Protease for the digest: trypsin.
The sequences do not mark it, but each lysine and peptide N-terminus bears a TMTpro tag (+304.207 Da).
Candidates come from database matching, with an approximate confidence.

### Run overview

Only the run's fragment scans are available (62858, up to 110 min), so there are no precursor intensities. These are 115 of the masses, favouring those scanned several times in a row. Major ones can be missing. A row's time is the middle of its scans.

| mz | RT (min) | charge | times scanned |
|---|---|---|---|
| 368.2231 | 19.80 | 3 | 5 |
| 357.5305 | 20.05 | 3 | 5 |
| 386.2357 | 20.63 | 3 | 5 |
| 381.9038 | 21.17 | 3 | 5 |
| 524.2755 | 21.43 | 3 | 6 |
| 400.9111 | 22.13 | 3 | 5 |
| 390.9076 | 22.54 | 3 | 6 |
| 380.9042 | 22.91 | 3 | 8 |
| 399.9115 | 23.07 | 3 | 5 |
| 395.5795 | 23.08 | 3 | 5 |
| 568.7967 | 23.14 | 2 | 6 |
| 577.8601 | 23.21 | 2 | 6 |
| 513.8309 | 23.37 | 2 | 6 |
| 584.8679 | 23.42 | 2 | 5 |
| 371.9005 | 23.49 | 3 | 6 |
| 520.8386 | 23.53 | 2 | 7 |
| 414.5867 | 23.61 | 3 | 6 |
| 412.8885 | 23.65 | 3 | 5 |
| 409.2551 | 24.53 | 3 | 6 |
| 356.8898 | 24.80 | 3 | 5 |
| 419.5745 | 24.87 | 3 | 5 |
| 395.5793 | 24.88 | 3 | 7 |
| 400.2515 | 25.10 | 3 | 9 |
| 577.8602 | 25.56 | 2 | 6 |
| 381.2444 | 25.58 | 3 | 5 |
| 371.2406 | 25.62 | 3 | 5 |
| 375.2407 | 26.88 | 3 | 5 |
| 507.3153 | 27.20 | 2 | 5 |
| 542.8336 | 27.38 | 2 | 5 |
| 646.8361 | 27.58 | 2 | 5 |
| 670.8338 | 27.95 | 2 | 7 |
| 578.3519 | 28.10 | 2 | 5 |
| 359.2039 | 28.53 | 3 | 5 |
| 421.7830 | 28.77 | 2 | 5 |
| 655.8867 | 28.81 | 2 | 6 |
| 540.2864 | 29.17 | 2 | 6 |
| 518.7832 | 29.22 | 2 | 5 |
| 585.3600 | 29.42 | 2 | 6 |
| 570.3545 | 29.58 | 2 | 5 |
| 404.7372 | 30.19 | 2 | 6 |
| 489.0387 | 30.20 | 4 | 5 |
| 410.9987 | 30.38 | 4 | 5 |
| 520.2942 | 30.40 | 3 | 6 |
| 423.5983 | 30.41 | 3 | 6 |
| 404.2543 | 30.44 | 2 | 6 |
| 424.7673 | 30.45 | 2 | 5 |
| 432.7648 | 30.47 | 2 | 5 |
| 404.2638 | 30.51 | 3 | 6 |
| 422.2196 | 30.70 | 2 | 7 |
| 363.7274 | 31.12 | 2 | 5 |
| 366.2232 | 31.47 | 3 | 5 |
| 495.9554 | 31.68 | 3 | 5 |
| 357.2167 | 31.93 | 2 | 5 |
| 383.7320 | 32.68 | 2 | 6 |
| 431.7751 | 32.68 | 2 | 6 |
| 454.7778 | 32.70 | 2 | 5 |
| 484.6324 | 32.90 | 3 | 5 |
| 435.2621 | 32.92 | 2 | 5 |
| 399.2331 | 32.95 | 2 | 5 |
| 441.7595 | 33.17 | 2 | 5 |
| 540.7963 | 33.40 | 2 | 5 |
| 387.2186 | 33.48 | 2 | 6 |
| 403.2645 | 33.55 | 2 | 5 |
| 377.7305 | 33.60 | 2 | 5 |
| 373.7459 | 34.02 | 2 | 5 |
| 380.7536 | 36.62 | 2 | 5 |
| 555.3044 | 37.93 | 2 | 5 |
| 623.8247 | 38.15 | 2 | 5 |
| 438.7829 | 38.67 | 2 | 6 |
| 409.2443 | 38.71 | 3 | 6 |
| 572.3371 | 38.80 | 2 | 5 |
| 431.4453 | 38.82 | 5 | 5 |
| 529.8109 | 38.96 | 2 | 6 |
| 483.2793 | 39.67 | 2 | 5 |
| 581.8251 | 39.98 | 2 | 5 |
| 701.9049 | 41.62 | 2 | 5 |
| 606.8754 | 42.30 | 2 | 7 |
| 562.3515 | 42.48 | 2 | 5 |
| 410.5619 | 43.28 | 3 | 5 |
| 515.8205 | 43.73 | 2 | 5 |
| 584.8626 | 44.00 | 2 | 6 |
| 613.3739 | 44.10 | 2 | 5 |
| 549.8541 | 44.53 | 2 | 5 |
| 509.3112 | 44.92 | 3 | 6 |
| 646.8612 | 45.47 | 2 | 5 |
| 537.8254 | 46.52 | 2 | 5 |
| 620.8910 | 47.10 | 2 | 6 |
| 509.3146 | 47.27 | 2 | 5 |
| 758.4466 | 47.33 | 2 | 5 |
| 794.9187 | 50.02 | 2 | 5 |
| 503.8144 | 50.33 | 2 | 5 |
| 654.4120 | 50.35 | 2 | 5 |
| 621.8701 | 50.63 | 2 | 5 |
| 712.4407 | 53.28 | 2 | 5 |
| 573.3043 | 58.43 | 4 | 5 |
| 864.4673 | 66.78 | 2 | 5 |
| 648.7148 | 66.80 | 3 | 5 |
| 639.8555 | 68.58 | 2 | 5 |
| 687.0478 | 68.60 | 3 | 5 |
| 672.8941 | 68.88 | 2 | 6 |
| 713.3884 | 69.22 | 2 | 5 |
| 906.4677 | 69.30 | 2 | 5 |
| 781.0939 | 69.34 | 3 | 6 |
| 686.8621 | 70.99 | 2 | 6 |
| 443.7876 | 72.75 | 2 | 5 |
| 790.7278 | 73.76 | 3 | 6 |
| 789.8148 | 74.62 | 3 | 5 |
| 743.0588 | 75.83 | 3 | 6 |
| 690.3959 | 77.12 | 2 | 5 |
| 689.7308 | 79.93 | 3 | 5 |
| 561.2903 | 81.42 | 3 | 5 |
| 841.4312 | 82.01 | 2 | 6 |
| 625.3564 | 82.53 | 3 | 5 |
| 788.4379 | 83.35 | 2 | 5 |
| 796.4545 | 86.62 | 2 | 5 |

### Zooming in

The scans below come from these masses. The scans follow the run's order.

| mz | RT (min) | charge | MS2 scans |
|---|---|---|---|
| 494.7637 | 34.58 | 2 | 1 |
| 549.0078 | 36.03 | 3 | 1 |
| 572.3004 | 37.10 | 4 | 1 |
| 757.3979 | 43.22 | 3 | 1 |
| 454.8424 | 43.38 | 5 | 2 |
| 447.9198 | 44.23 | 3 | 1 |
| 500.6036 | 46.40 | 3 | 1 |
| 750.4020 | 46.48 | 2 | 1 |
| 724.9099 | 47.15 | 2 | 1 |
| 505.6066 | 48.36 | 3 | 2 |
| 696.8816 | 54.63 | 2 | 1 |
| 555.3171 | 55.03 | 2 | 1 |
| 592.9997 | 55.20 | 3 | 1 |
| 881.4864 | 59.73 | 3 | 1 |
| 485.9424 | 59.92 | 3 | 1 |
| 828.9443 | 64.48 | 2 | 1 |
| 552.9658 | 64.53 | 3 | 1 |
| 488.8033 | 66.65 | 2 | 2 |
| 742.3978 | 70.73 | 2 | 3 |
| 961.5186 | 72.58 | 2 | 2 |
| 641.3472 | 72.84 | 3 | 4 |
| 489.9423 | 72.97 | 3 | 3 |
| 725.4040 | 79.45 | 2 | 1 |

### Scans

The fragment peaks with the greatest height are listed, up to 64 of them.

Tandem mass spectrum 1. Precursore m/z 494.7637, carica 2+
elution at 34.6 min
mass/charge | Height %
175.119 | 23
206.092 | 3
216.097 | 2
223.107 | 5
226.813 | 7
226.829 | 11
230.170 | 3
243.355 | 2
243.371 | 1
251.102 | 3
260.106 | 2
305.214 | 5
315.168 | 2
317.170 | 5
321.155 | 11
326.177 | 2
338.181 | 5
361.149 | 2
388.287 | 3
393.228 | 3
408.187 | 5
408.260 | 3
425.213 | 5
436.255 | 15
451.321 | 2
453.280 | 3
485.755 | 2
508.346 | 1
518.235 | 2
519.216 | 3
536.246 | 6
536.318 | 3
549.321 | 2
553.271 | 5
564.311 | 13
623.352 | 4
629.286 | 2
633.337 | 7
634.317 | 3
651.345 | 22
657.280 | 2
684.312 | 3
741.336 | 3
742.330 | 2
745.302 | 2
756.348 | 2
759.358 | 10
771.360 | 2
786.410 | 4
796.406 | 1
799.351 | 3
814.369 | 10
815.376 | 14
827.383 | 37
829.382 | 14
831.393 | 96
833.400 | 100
Sequence: no peptide assigned

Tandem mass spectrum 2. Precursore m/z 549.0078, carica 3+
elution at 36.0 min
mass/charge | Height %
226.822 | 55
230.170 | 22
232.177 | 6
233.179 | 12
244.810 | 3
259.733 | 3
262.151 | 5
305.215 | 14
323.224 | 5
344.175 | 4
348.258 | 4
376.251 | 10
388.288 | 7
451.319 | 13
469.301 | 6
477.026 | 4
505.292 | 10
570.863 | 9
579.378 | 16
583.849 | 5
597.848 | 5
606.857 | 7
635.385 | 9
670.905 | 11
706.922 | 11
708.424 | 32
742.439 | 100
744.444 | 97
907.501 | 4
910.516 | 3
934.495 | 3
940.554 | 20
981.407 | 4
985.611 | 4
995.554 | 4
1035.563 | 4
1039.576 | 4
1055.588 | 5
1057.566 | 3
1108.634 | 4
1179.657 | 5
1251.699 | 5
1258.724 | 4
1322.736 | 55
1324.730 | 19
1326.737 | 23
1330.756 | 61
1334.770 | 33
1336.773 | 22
Sequence: AEKEGAK
How sure: 0.90
Ion assignments: whole tag = 305.215, a1+ = 348.258, b1+ = 376.251, y1+ = 451.319, b3++ = 469.301, b2+ = 505.292, y5++ = 570.863, y3+ = 579.378, b6++ = 597.848, y6++ = 635.385, y4+ = 708.424

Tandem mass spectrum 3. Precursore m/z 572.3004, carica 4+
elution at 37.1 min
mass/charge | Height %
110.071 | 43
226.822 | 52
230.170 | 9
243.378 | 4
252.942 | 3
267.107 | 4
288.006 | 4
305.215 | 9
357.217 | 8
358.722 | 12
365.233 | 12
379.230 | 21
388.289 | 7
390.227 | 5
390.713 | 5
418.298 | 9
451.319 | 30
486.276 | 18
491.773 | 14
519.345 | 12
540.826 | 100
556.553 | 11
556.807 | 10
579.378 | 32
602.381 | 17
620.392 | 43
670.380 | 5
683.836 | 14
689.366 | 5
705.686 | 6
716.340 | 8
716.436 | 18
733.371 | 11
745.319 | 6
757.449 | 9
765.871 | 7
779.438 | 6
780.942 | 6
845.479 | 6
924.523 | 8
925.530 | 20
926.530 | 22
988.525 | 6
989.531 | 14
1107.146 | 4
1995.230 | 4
Sequence: LTTHVDAM[Oxidation]DHEHQK
How sure: 0.99
Ion assignments: H immonium = 110.071, internal HE = 267.107, whole tag = 305.215, y3++ = 358.722, b4++ = 379.230, b1+ = 418.298, y1+ = 451.319, b6++ = 486.276, y5++ = 491.773, b2+ = 519.345, y2+ = 579.378, b3-H2O+ = 602.381, b3+ = 620.392, y3+ = 716.436, b4+ = 757.449, y4+ = 845.479

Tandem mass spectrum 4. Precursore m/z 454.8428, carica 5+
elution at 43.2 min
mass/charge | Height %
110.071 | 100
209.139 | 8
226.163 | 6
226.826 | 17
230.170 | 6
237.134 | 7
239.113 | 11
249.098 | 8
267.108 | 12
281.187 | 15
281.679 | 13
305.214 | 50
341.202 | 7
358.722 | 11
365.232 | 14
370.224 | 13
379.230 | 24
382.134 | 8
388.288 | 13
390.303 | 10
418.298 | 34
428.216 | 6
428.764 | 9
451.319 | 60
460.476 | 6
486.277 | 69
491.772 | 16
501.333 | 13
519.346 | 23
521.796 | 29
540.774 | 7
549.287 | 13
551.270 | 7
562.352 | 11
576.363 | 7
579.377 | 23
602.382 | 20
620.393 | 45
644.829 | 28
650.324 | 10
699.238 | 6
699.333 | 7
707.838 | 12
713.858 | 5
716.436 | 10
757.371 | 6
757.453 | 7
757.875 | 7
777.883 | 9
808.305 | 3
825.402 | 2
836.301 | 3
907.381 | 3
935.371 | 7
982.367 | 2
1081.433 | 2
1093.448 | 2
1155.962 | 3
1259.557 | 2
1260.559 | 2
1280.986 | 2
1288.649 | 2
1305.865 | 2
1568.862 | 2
Compared with scan 3, this peptide measures about 15.99 Da lighter. The peaks in common include that scan's b4+, b4++, b6++, y1+, y2+, y3+, y3++ and y5++.
Sequence: LTTHVDAMDHEHQK
How sure: 0.99
Ion assignments: H immonium = 110.071, internal HV-CO = 209.139, y1++ = 226.163, internal HV = 237.134, internal TH = 239.113, internal HE-H2O = 249.098, internal HE = 267.108, y2-NH3++ = 281.679, whole tag = 305.214, y3++ = 358.722, b4-H2O++ = 370.224, b4++ = 379.230, internal DHE = 382.134, a1+ = 390.303, b1+ = 418.298, b5++ = 428.764, y1+ = 451.319, b6++ = 486.277, y5++ = 491.772, b2-H2O+ = 501.333, b2+ = 519.346, b7++ = 521.796, y6-NH3++ = 540.774, y6++ = 549.287, y2-NH3+ = 562.352, y2+ = 579.377, b3-H2O+ = 602.382, b3+ = 620.393, b9++ = 644.829, y8++ = 650.324, y9++ = 707.838, y3+ = 716.436, y10++ = 757.371, b4+ = 757.453, y10++ isotope = 757.875, b11++ = 777.883, b9+ = 1288.649

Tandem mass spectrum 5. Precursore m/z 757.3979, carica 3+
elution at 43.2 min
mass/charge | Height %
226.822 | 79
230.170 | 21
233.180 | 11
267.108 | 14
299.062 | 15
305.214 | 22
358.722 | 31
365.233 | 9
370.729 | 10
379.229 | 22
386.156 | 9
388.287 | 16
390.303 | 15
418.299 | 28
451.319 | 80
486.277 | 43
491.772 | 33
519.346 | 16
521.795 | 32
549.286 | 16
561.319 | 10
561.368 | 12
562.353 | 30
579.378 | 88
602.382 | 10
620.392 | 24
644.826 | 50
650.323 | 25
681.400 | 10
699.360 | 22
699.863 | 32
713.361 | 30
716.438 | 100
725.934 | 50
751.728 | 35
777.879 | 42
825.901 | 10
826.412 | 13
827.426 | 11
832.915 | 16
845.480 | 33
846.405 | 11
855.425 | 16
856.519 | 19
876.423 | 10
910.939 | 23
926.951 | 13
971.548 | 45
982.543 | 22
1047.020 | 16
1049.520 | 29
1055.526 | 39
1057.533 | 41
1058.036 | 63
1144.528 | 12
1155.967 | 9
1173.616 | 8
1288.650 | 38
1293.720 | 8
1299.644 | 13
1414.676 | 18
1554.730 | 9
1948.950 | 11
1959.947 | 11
The same neutral mass as scan 4, in a different charge state and at about the same time. The peaks in common include that scan's b11++, y1+, y2+, y3+, y3++, y5++, y6++ and y8++.
Sequence: LTTHVDAMDHEHQK
How sure: 0.99
Ion assignments: internal HE = 267.108, whole tag = 305.214, y3++ = 358.722, b4++ = 379.229, a1+ = 390.303, b1+ = 418.299, y1+ = 451.319, b6++ = 486.277, y5++ = 491.772, b2+ = 519.346, b7++ = 521.795, y6++ = 549.286, y2-H2O+ = 561.368, y2-NH3+ = 562.353, y2+ = 579.378, b3-H2O+ = 602.382, b3+ = 620.392, b9++ = 644.826, y8++ = 650.323, b10++ = 713.361, y3+ = 716.438, parent-NH3+++ = 751.728, b11++ = 777.879, y11++ = 825.901, y4+ = 845.480, b12++ = 846.405, b5+ = 856.519, y12++ = 876.423, y13++ = 926.951, b6+ = 971.548, y5+ = 982.543, b8+ = 1173.616, b9+ = 1288.650, y8+ = 1299.644, y9+ = 1414.676

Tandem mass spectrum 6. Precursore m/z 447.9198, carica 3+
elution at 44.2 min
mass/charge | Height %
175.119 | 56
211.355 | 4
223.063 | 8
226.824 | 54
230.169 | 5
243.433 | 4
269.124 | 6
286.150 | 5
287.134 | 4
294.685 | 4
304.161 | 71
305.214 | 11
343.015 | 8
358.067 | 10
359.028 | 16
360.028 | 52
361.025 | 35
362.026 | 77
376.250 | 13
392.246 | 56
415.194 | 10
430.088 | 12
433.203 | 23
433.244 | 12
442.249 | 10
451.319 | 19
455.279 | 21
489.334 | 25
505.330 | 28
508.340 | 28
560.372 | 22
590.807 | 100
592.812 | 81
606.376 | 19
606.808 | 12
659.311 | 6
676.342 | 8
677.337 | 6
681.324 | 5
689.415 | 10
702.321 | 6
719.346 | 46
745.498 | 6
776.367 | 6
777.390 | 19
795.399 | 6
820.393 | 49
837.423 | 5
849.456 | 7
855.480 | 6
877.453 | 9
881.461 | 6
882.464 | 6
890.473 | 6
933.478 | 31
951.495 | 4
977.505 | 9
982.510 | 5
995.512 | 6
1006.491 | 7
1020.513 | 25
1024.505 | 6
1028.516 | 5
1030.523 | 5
Sequence: SLTFREER
How sure: 0.90
Ion assignments: y1+ = 175.119, y2-H2O+ = 286.150, y2-NH3+ = 287.134, y2+ = 304.161, whole tag = 305.214, b1+ = 392.246, y3-H2O+ = 415.194, y3+ = 433.203, b5++ = 455.279, b2+ = 505.330, b3+ = 606.376, y5-NH3+ = 719.346, y6-NH3+ = 820.393, y6+ = 837.423, y7-NH3+ = 933.478

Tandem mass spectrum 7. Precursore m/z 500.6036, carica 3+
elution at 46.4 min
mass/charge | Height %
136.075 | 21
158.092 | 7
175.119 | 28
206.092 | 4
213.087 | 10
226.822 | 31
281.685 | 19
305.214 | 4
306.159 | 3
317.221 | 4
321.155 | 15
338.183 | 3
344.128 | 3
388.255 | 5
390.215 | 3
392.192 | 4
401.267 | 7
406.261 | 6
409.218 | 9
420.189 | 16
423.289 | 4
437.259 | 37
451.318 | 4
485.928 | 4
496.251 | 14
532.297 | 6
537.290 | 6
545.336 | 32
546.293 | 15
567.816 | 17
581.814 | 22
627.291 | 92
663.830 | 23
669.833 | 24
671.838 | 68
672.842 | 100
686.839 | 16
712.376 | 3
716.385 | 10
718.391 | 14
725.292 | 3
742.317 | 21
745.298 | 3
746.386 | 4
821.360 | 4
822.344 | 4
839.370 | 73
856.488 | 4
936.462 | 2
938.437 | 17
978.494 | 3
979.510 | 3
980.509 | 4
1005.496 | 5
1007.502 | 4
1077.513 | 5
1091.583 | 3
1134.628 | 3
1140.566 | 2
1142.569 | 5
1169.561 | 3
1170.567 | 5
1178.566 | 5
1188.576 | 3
Sequence: TRVPDMSAYR
How sure: 0.99
Ion assignments: Y immonium = 136.075, y1-NH3+ = 158.092, y1+ = 175.119, internal PD = 213.087, b2++ = 281.685, whole tag = 305.214, y2-NH3+ = 321.155, y2+ = 338.183, internal PDM = 344.128, y3-NH3+ = 392.192, b1+ = 406.261, y3+ = 409.218, y7++ = 420.189, b5++ = 437.259, y4+ = 496.251, b7-H2O++ = 537.290, b2-NH3+ = 545.336, b7++ = 546.293, b8++ = 581.814, y5+ = 627.291, y6-NH3+ = 725.292, y6+ = 742.317, y7-H2O+ = 821.360, y7-NH3+ = 822.344, y7+ = 839.370, b5-NH3+ = 856.488, y8+ = 938.437, y9-NH3+ = 1077.513, b7+ = 1091.583

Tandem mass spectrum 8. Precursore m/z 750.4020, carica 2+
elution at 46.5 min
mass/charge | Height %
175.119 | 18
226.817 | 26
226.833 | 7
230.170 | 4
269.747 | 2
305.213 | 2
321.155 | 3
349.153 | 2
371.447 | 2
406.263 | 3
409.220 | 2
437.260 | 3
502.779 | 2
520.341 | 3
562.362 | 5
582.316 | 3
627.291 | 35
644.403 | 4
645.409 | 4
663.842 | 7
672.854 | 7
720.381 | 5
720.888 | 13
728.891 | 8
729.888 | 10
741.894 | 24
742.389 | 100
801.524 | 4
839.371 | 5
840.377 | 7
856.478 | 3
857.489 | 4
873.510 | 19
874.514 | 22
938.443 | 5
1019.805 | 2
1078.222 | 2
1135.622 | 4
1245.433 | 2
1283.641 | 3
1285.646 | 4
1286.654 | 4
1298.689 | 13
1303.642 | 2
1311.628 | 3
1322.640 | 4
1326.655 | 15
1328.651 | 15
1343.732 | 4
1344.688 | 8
The same neutral mass as scan 7, at another charge and at about the same time. The peaks in common include that scan's b1+, b5++, y1+, y3+, y5+, y7+ and y8+.
Sequence: TRVPDMSAYR
How sure: 0.99
Ion assignments: y1+ = 175.119, whole tag = 305.213, y2-NH3+ = 321.155, b1+ = 406.263, y3+ = 409.220, b5++ = 437.260, b6++ = 502.779, b2+ = 562.362, y5+ = 627.291, b3-NH3+ = 644.403, parent-NH3++ = 741.894, y7+ = 839.371, b5-NH3+ = 856.478, b5+ = 873.510, y8+ = 938.443

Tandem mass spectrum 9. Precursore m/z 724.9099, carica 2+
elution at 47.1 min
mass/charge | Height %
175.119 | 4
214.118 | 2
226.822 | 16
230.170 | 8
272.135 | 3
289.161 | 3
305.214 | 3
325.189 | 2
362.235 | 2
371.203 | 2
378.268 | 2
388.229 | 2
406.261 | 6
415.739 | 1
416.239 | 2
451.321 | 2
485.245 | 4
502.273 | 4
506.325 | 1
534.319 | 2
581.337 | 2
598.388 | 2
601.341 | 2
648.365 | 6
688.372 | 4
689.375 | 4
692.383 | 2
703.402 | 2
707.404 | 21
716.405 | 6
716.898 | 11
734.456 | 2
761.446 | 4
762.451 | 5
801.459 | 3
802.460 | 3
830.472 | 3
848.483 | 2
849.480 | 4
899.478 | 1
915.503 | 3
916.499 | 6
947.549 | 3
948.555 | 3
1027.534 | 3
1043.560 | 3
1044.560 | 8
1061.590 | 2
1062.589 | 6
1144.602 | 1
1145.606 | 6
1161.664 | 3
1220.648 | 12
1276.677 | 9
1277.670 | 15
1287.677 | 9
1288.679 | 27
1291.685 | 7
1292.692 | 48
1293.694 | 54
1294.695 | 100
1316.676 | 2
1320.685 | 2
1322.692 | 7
Sequence: TQNLSVNVGGR
How sure: 0.99
Ion assignments: y1+ = 175.119, y3-NH3+ = 272.135, y3+ = 289.161, whole tag = 305.214, y4-NH3+ = 371.203, a1+ = 378.268, y4+ = 388.229, b1+ = 406.261, y5-NH3+ = 485.245, y5+ = 502.273, a2+ = 506.325, b2+ = 534.319, y6+ = 601.341, b3+ = 648.365, y7+ = 688.372, b4+ = 761.446, y8+ = 801.459, b5-H2O+ = 830.472, b5+ = 848.483, y9+ = 915.503, b6+ = 947.549, b6+ isotope = 948.555, y10+ = 1043.560, b7-NH3+ = 1044.560, b7+ = 1061.590

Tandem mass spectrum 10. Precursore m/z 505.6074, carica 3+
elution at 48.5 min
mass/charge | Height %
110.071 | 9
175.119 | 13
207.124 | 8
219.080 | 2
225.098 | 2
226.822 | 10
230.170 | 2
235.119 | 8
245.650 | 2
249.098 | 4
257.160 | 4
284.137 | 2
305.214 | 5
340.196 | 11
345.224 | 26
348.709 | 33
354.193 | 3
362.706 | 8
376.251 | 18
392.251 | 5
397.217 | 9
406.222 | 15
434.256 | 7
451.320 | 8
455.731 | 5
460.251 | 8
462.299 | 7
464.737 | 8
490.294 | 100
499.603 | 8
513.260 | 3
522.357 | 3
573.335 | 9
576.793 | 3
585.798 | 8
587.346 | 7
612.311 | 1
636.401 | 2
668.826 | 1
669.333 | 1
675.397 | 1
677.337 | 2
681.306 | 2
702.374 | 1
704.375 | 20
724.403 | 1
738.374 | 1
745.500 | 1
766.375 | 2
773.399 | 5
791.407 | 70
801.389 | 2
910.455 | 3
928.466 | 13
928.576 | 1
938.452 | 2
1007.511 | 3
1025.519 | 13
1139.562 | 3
Sequence: ANPHSMIDAVR
How sure: 0.99
Ion assignments: H immonium = 110.071, y1+ = 175.119, internal PH-CO = 207.124, internal SM = 219.080, internal HS = 225.098, internal PH = 235.119, y2-NH3+ = 257.160, whole tag = 305.214, y3+ = 345.224, b4-NH3++ = 354.193, b4++ = 362.706, b1+ = 376.251, b5-H2O++ = 397.217, b5++ = 406.222, y8-H2O++ = 455.731, y4+ = 460.251, a2+ = 462.299, y8++ = 464.737, b2+ = 490.294, parent-H2O+++ = 499.603, y9++ = 513.260, y5+ = 573.335, b8-H2O++ = 576.793, b8++ = 585.798, b3+ = 587.346, b9-H2O++ = 612.311, internal PHSMID = 681.306, y6+ = 704.375, b4+ = 724.403, y7-H2O+ = 773.399, y7+ = 791.407, y8-H2O+ = 910.455, y8+ = 928.466, y9-H2O+ = 1007.511, y9+ = 1025.519, y10+ = 1139.562

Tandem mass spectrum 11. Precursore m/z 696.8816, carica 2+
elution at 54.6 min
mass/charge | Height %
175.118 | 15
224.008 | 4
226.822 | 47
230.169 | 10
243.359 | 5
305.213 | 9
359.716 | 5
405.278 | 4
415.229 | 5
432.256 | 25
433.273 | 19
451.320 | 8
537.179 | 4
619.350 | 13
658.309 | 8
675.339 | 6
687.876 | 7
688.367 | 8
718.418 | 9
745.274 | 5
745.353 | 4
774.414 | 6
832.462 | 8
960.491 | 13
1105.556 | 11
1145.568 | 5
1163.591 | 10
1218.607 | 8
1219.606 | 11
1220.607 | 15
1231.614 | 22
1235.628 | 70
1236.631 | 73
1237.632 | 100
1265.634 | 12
Sequence: QWVNESGIR
How sure: 0.99
Ion assignments: y1+ = 175.118, whole tag = 305.213, a1+ = 405.278, y4-NH3+ = 415.229, y4+ = 432.256, b1+ = 433.273, b2+ = 619.350, y6-NH3+ = 658.309, y6+ = 675.339, parent-H2O++ = 687.876, parent-NH3++ = 688.367, b3+ = 718.418, y7+ = 774.414, b4+ = 832.462, y8+ = 960.491, b7+ = 1105.556

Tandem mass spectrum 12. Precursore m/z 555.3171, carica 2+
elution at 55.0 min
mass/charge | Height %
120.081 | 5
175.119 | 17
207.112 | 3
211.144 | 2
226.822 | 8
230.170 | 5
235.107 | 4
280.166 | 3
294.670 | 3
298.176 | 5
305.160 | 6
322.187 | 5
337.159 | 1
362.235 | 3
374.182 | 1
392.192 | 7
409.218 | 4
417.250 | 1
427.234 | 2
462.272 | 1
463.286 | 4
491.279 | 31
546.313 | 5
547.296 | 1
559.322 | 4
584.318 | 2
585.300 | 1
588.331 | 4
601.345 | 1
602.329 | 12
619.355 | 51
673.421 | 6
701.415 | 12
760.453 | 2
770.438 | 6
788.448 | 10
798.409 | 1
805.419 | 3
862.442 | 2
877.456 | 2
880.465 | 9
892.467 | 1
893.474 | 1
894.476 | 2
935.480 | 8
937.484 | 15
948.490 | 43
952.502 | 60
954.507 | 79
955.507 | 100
Sequence: GEPLSFR
How sure: 0.99
Ion assignments: F immonium = 120.081, y1+ = 175.119, internal PLS-H2O = 280.166, internal PLS = 298.176, y2-NH3+ = 305.160, y2+ = 322.187, b1+ = 362.235, y3-NH3+ = 392.192, y3+ = 409.218, a2+ = 463.286, b2+ = 491.279, parent-H2O++ = 546.313, b3+ = 588.331, y5-H2O+ = 601.345, y5-NH3+ = 602.329, y5+ = 619.355, a4+ = 673.421, b4+ = 701.415, a5+ = 760.453, b5-H2O+ = 770.438, b5+ = 788.448

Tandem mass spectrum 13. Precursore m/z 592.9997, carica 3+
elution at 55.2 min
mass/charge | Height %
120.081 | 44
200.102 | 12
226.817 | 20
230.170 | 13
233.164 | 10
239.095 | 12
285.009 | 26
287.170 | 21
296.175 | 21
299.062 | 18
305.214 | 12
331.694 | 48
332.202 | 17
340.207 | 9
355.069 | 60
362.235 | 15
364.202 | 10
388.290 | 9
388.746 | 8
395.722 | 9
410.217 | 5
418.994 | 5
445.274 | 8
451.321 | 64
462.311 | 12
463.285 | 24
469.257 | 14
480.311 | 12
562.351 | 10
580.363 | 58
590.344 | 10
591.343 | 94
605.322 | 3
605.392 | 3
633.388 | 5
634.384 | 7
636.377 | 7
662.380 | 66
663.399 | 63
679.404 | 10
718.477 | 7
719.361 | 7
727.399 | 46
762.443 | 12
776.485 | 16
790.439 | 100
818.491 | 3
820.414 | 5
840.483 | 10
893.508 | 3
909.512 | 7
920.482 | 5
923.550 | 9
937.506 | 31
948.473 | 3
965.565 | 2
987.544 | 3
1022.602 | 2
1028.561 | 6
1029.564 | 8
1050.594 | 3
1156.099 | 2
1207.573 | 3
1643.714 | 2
Sequence: GTQAQFIM[Oxidation]EK
How sure: 0.99
Ion assignments: F immonium = 120.081, internal QA = 200.102, whole tag = 305.214, y3-CH4SO++ = 332.202, b1+ = 362.235, y3++ = 364.202, b2-H2O+ = 445.274, y1+ = 451.321, b2+ = 463.285, y2-H2O+ = 562.351, y2+ = 580.363, b3+ = 591.343, a4+ = 634.384, b4+ = 662.380, y3-CH4SO+ = 663.399, y3+ = 727.399, a5+ = 762.443, y4-CH4SO+ = 776.485, b5+ = 790.439, y4+ = 840.483, a6+ = 909.512, b6-NH3+ = 920.482, y5-CH4SO+ = 923.550, b6+ = 937.506, y5+ = 987.544, a7+ = 1022.602, b7+ = 1050.594

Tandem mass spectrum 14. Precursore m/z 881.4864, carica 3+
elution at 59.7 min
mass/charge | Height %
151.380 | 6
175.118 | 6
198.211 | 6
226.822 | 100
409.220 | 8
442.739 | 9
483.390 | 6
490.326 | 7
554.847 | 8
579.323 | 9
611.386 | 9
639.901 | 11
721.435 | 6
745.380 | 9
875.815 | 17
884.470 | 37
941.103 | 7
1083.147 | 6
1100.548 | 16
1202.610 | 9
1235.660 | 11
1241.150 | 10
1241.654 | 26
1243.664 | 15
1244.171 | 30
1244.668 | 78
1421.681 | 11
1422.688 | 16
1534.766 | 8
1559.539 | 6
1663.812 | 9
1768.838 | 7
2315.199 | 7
Sequence: ELKELGYTSEPHAAVAYR
How sure: 0.99
Ion assignments: y1+ = 175.118, y3+ = 409.220, y8++ = 442.739, b3++ = 490.326, b4++ = 554.847, y5+ = 579.323, b5++ = 611.386, b6++ = 639.901, b7++ = 721.435, parent-NH3+++ = 875.815, y8+ = 884.470, y10+ = 1100.548, y13+ = 1421.681, y13+ isotope = 1422.688, y14+ = 1534.766, y15+ = 1663.812

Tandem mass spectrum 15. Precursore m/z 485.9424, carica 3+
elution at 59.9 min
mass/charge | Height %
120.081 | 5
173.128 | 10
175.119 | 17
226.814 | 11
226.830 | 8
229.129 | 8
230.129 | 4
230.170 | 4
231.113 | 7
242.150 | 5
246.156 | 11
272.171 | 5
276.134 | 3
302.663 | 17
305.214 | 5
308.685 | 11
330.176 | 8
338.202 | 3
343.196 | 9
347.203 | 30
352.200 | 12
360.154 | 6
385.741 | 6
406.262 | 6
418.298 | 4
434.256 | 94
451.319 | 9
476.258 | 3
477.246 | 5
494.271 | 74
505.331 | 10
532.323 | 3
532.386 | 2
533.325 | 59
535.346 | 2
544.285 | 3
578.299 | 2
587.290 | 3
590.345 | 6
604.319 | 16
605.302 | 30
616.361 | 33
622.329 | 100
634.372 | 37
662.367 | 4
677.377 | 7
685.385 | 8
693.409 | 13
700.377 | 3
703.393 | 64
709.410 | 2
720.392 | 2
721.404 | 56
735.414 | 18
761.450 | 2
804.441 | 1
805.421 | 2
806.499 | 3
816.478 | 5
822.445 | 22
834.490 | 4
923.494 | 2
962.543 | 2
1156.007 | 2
Sequence: EVTSIQFTAR
How sure: 0.99
Ion assignments: F immonium = 120.081, y1+ = 175.119, y2-NH3+ = 229.129, internal IQ = 242.150, y2+ = 246.156, internal QF = 276.134, y5-H2O++ = 302.663, whole tag = 305.214, y3-NH3+ = 330.176, y3+ = 347.203, a1+ = 406.262, b1+ = 434.256, y4-H2O+ = 476.258, y4-NH3+ = 477.246, y4+ = 494.271, a2+ = 505.331, b2+ = 533.325, y5-H2O+ = 604.319, y5-NH3+ = 605.302, b3-H2O+ = 616.361, y5+ = 622.329, b3+ = 634.372, a4+ = 693.409, b4-H2O+ = 703.393, b4+ = 721.404, y6+ = 735.414, y7-H2O+ = 804.441, y7-NH3+ = 805.421, a5+ = 806.499, b5-H2O+ = 816.478, y7+ = 822.445, b5+ = 834.490, y8+ = 923.494, b6+ = 962.543

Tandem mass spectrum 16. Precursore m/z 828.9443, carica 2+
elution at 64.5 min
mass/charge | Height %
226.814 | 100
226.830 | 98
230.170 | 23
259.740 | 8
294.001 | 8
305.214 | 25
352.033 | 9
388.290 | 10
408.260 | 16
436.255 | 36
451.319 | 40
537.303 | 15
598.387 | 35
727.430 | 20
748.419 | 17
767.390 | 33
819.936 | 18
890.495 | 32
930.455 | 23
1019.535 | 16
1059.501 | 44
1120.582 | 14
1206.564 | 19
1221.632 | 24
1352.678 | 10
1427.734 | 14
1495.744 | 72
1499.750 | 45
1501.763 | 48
Sequence: MTTEYEFK
How sure: 0.99
Ion assignments: whole tag = 305.214, a1+ = 408.260, b1+ = 436.255, y1+ = 451.319, b2+ = 537.303, y2+ = 598.387, y3+ = 727.430, b4+ = 767.390, parent-H2O++ = 819.936, y4+ = 890.495, b5+ = 930.455, y5+ = 1019.535, b6+ = 1059.501, y6+ = 1120.582, b7+ = 1206.564, y7+ = 1221.632

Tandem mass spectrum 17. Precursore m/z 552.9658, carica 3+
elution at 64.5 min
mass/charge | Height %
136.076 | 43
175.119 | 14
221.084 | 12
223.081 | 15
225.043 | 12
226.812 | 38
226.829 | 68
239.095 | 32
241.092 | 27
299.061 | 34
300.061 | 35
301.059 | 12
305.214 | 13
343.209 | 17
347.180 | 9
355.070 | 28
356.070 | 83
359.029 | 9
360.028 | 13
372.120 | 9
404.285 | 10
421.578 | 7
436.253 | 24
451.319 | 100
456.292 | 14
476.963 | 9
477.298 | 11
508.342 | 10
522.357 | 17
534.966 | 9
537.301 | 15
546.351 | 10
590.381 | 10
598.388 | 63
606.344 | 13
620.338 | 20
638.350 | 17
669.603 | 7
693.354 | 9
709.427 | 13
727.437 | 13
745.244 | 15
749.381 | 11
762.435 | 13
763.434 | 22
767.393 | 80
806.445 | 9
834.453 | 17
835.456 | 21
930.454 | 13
The same neutral mass as scan 16, at another charge and at about the same time. The peaks in common include that scan's b1+, b2+, b4+, b5+, y1+, y2+ and y3+.
Sequence: MTTEYEFK
How sure: 0.99
Ion assignments: Y immonium = 136.076, whole tag = 305.214, b1+ = 436.253, y1+ = 451.319, b2+ = 537.301, y2+ = 598.388, b3-H2O+ = 620.338, b3+ = 638.350, y3+ = 727.437, b4-H2O+ = 749.381, b4+ = 767.393, b5+ = 930.454

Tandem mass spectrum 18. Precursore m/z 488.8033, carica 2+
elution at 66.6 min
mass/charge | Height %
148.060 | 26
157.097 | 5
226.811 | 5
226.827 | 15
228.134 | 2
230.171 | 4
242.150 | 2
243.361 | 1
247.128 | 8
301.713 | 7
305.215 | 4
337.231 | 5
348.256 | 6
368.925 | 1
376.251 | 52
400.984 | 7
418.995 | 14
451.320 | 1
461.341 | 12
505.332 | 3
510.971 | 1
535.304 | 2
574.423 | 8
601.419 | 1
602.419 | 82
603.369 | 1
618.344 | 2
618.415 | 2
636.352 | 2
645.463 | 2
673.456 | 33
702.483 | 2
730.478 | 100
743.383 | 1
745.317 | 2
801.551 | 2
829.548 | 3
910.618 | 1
Sequence: AIIAGVE
How sure: 0.70
Competing matches: anything else [0.30]
Ion assignments: y1+ = 148.060, internal GV = 157.097, internal AGV = 228.134, internal IAG = 242.150, y2+ = 247.128, whole tag = 305.215, a1+ = 348.256, b1+ = 376.251, a2+ = 461.341, a3+ = 574.423, b3+ = 602.419, a4+ = 645.463, b4+ = 673.456, a5+ = 702.483, b5+ = 730.478, a6+ = 801.551, b6+ = 829.548

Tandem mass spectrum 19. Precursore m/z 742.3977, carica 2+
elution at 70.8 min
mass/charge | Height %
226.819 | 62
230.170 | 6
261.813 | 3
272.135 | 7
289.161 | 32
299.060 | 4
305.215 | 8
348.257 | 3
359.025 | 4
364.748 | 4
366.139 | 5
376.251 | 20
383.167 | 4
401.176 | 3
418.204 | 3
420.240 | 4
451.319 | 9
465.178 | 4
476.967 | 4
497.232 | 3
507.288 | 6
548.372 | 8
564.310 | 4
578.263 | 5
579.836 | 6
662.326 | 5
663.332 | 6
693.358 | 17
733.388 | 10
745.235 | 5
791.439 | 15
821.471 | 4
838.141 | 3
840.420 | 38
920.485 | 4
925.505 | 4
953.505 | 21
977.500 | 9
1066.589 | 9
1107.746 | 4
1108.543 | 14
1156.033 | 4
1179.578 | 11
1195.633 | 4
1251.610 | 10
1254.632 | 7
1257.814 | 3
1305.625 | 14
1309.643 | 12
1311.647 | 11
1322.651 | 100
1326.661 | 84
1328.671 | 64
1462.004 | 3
Sequence: AMGEFIIENR
How sure: 0.99
Ion assignments: y2-NH3+ = 272.135, y2+ = 289.161, whole tag = 305.215, a1+ = 348.257, b1+ = 376.251, y3-NH3+ = 401.176, y3+ = 418.204, internal MGEF = 465.178, b2+ = 507.288, b3+ = 564.310, b4+ = 693.358, parent-H2O++ = 733.388, y6+ = 791.439, b5+ = 840.420, y7+ = 920.485, a6+ = 925.505, b6+ = 953.505, y8+ = 977.500, b7+ = 1066.589, y9+ = 1108.543, b8+ = 1195.633

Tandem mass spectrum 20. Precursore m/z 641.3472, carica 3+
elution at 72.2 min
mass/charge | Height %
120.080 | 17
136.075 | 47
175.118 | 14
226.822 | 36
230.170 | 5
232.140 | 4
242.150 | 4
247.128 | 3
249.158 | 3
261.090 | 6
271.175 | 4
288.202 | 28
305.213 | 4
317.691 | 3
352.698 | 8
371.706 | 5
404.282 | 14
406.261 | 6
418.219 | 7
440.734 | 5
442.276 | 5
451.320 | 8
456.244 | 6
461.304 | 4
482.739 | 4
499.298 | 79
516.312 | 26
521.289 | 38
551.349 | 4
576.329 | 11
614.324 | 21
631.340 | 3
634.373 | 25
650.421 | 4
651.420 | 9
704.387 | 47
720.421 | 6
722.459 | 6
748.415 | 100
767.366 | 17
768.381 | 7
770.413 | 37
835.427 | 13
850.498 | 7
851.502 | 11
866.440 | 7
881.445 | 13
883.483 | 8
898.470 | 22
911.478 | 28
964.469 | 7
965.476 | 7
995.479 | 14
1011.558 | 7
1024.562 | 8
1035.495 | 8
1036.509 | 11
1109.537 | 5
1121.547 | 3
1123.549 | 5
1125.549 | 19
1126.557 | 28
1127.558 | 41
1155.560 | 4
Sequence: TDLNYLQGVDGPIGR
How sure: 0.99
Ion assignments: Y immonium = 136.075, y1+ = 175.118, y2+ = 232.140, internal LQ = 242.150, whole tag = 305.213, b1+ = 406.261, y9-H2O++ = 440.734, y4+ = 442.276, y5+ = 499.298, b2+ = 521.289, y6+ = 614.324, b3+ = 634.373, a4+ = 720.421, b4+ = 748.415, y8+ = 770.413, y9-NH3+ = 881.445, a5+ = 883.483, y9+ = 898.470, b5+ = 911.478, y10+ = 1011.558, b6+ = 1024.562

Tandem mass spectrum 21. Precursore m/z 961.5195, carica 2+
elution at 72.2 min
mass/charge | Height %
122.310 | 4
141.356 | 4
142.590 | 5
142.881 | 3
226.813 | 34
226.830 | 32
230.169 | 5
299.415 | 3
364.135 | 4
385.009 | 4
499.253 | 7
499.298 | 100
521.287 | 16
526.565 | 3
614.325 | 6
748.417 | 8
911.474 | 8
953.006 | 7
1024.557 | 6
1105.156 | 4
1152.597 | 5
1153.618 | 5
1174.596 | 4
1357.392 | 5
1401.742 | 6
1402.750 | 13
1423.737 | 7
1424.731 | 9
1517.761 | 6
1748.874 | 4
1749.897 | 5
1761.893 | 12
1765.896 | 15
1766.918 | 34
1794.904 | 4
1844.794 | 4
Same neutral mass as scan 20, in a different charge state and at about the same time. The peaks in common include that scan's b2+, b4+, b5+, b6+, y5+ and y6+.
Sequence: TDLNYLQGVDGPIGR
How sure: 0.90
Ion assignments: y5+ = 499.298, b2+ = 521.287, y6+ = 614.325, b4+ = 748.417, b5+ = 911.474, parent-NH3++ = 953.006, b6+ = 1024.557, y13+ = 1401.742, b10+ = 1423.737, b10+ isotope = 1424.731

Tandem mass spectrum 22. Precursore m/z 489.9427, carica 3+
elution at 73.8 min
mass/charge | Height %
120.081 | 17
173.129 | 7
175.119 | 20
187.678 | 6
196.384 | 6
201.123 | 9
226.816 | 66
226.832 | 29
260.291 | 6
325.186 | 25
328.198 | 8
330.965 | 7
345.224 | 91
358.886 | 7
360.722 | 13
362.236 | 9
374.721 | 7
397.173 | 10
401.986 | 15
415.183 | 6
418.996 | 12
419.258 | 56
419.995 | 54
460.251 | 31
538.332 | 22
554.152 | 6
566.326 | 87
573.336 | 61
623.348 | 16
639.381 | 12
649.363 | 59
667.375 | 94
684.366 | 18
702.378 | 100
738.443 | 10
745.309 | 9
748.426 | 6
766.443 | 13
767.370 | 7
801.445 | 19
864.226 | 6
Sequence: GGFTVELN[Deamidated]GIR
How sure: 0.99
Ion assignments: F immonium = 120.081, internal TV-CO = 173.129, y1+ = 175.119, internal TV = 201.123, y3-NH3+ = 328.198, y3+ = 345.224, b1+ = 362.236, internal ELN[Deamidated]G = 415.183, b2+ = 419.258, y4+ = 460.251, a3+ = 538.332, b3+ = 566.326, y5+ = 573.336, a4+ = 639.381, b4-H2O+ = 649.363, b4+ = 667.375, y6-H2O+ = 684.366, y6+ = 702.378, a5+ = 738.443, b5-H2O+ = 748.426, b5+ = 766.443, y7+ = 801.445

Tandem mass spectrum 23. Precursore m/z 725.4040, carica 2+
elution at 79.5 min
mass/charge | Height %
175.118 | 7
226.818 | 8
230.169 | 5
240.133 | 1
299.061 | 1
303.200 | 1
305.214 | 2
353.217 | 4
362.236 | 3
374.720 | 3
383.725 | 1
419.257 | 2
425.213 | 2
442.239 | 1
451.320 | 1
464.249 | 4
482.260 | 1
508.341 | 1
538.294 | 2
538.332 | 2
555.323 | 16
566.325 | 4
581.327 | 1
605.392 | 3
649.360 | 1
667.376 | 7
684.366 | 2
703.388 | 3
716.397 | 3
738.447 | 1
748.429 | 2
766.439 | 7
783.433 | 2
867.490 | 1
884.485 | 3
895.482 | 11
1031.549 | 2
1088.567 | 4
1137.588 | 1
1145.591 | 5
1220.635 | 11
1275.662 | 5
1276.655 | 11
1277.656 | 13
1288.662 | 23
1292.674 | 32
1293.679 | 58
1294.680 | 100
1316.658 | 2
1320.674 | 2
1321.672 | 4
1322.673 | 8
Relative to scan 22, this peptide measures about 18.01 Da lighter. The peaks in common include scan 22's b1+, b2+, b3+, b4+, b5+ and y1+. Shifted by that mass: scan 22's y4+ to 442.239, y5+ to 555.323, y6+ to 684.366, y7+ to 783.433.
Sequence: GGFTVELN[Ammonia-loss]GIR
How sure: 0.70
Competing matches: anything else [0.30]
Ion assignments: y1+ = 175.118, whole tag = 305.214, b1+ = 362.236, b2+ = 419.257, y4-NH3+ = 425.213, y4+ = 442.239, y5-NH3+ = 538.294, a3+ = 538.332, y5+ = 555.323, b3+ = 566.325, b4-H2O+ = 649.360, b4+ = 667.376, y6+ = 684.366, parent-H2O++ = 716.397, a5+ = 738.447, b5-H2O+ = 748.429, b5+ = 766.439, y7+ = 783.433, a6+ = 867.490, y8+ = 884.485, b6+ = 895.482, y9+ = 1031.549, y10+ = 1088.567

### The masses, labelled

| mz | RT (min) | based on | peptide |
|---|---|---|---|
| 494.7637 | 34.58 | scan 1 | not assigned |
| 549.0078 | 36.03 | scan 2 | AEKEGAK |
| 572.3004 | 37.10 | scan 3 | LTTHVDAM[Oxidation]DHEHQK |
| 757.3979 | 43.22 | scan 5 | LTTHVDAMDHEHQK |
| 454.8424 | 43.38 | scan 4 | LTTHVDAMDHEHQK |
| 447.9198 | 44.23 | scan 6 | SLTFREER |
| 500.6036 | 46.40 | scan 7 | TRVPDMSAYR |
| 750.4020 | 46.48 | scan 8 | TRVPDMSAYR |
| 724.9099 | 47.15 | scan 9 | TQNLSVNVGGR |
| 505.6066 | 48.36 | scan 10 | ANPHSMIDAVR |
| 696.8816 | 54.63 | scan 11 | QWVNESGIR |
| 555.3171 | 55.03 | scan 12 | GEPLSFR |
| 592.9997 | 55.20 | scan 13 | GTQAQFIM[Oxidation]EK |
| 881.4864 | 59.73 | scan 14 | ELKELGYTSEPHAAVAYR |
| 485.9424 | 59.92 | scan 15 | EVTSIQFTAR |
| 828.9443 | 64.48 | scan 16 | MTTEYEFK |
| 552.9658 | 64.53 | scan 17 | MTTEYEFK |
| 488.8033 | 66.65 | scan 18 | AIIAGVE (uncertain) |
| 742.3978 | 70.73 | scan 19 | AMGEFIIENR |
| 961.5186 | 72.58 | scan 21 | TDLNYLQGVDGPIGR |
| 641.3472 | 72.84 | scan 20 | TDLNYLQGVDGPIGR |
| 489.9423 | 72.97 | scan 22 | GGFTVELN[Deamidated]GIR |
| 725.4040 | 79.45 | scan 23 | GGFTVELN[Ammonia-loss]GIR (uncertain) |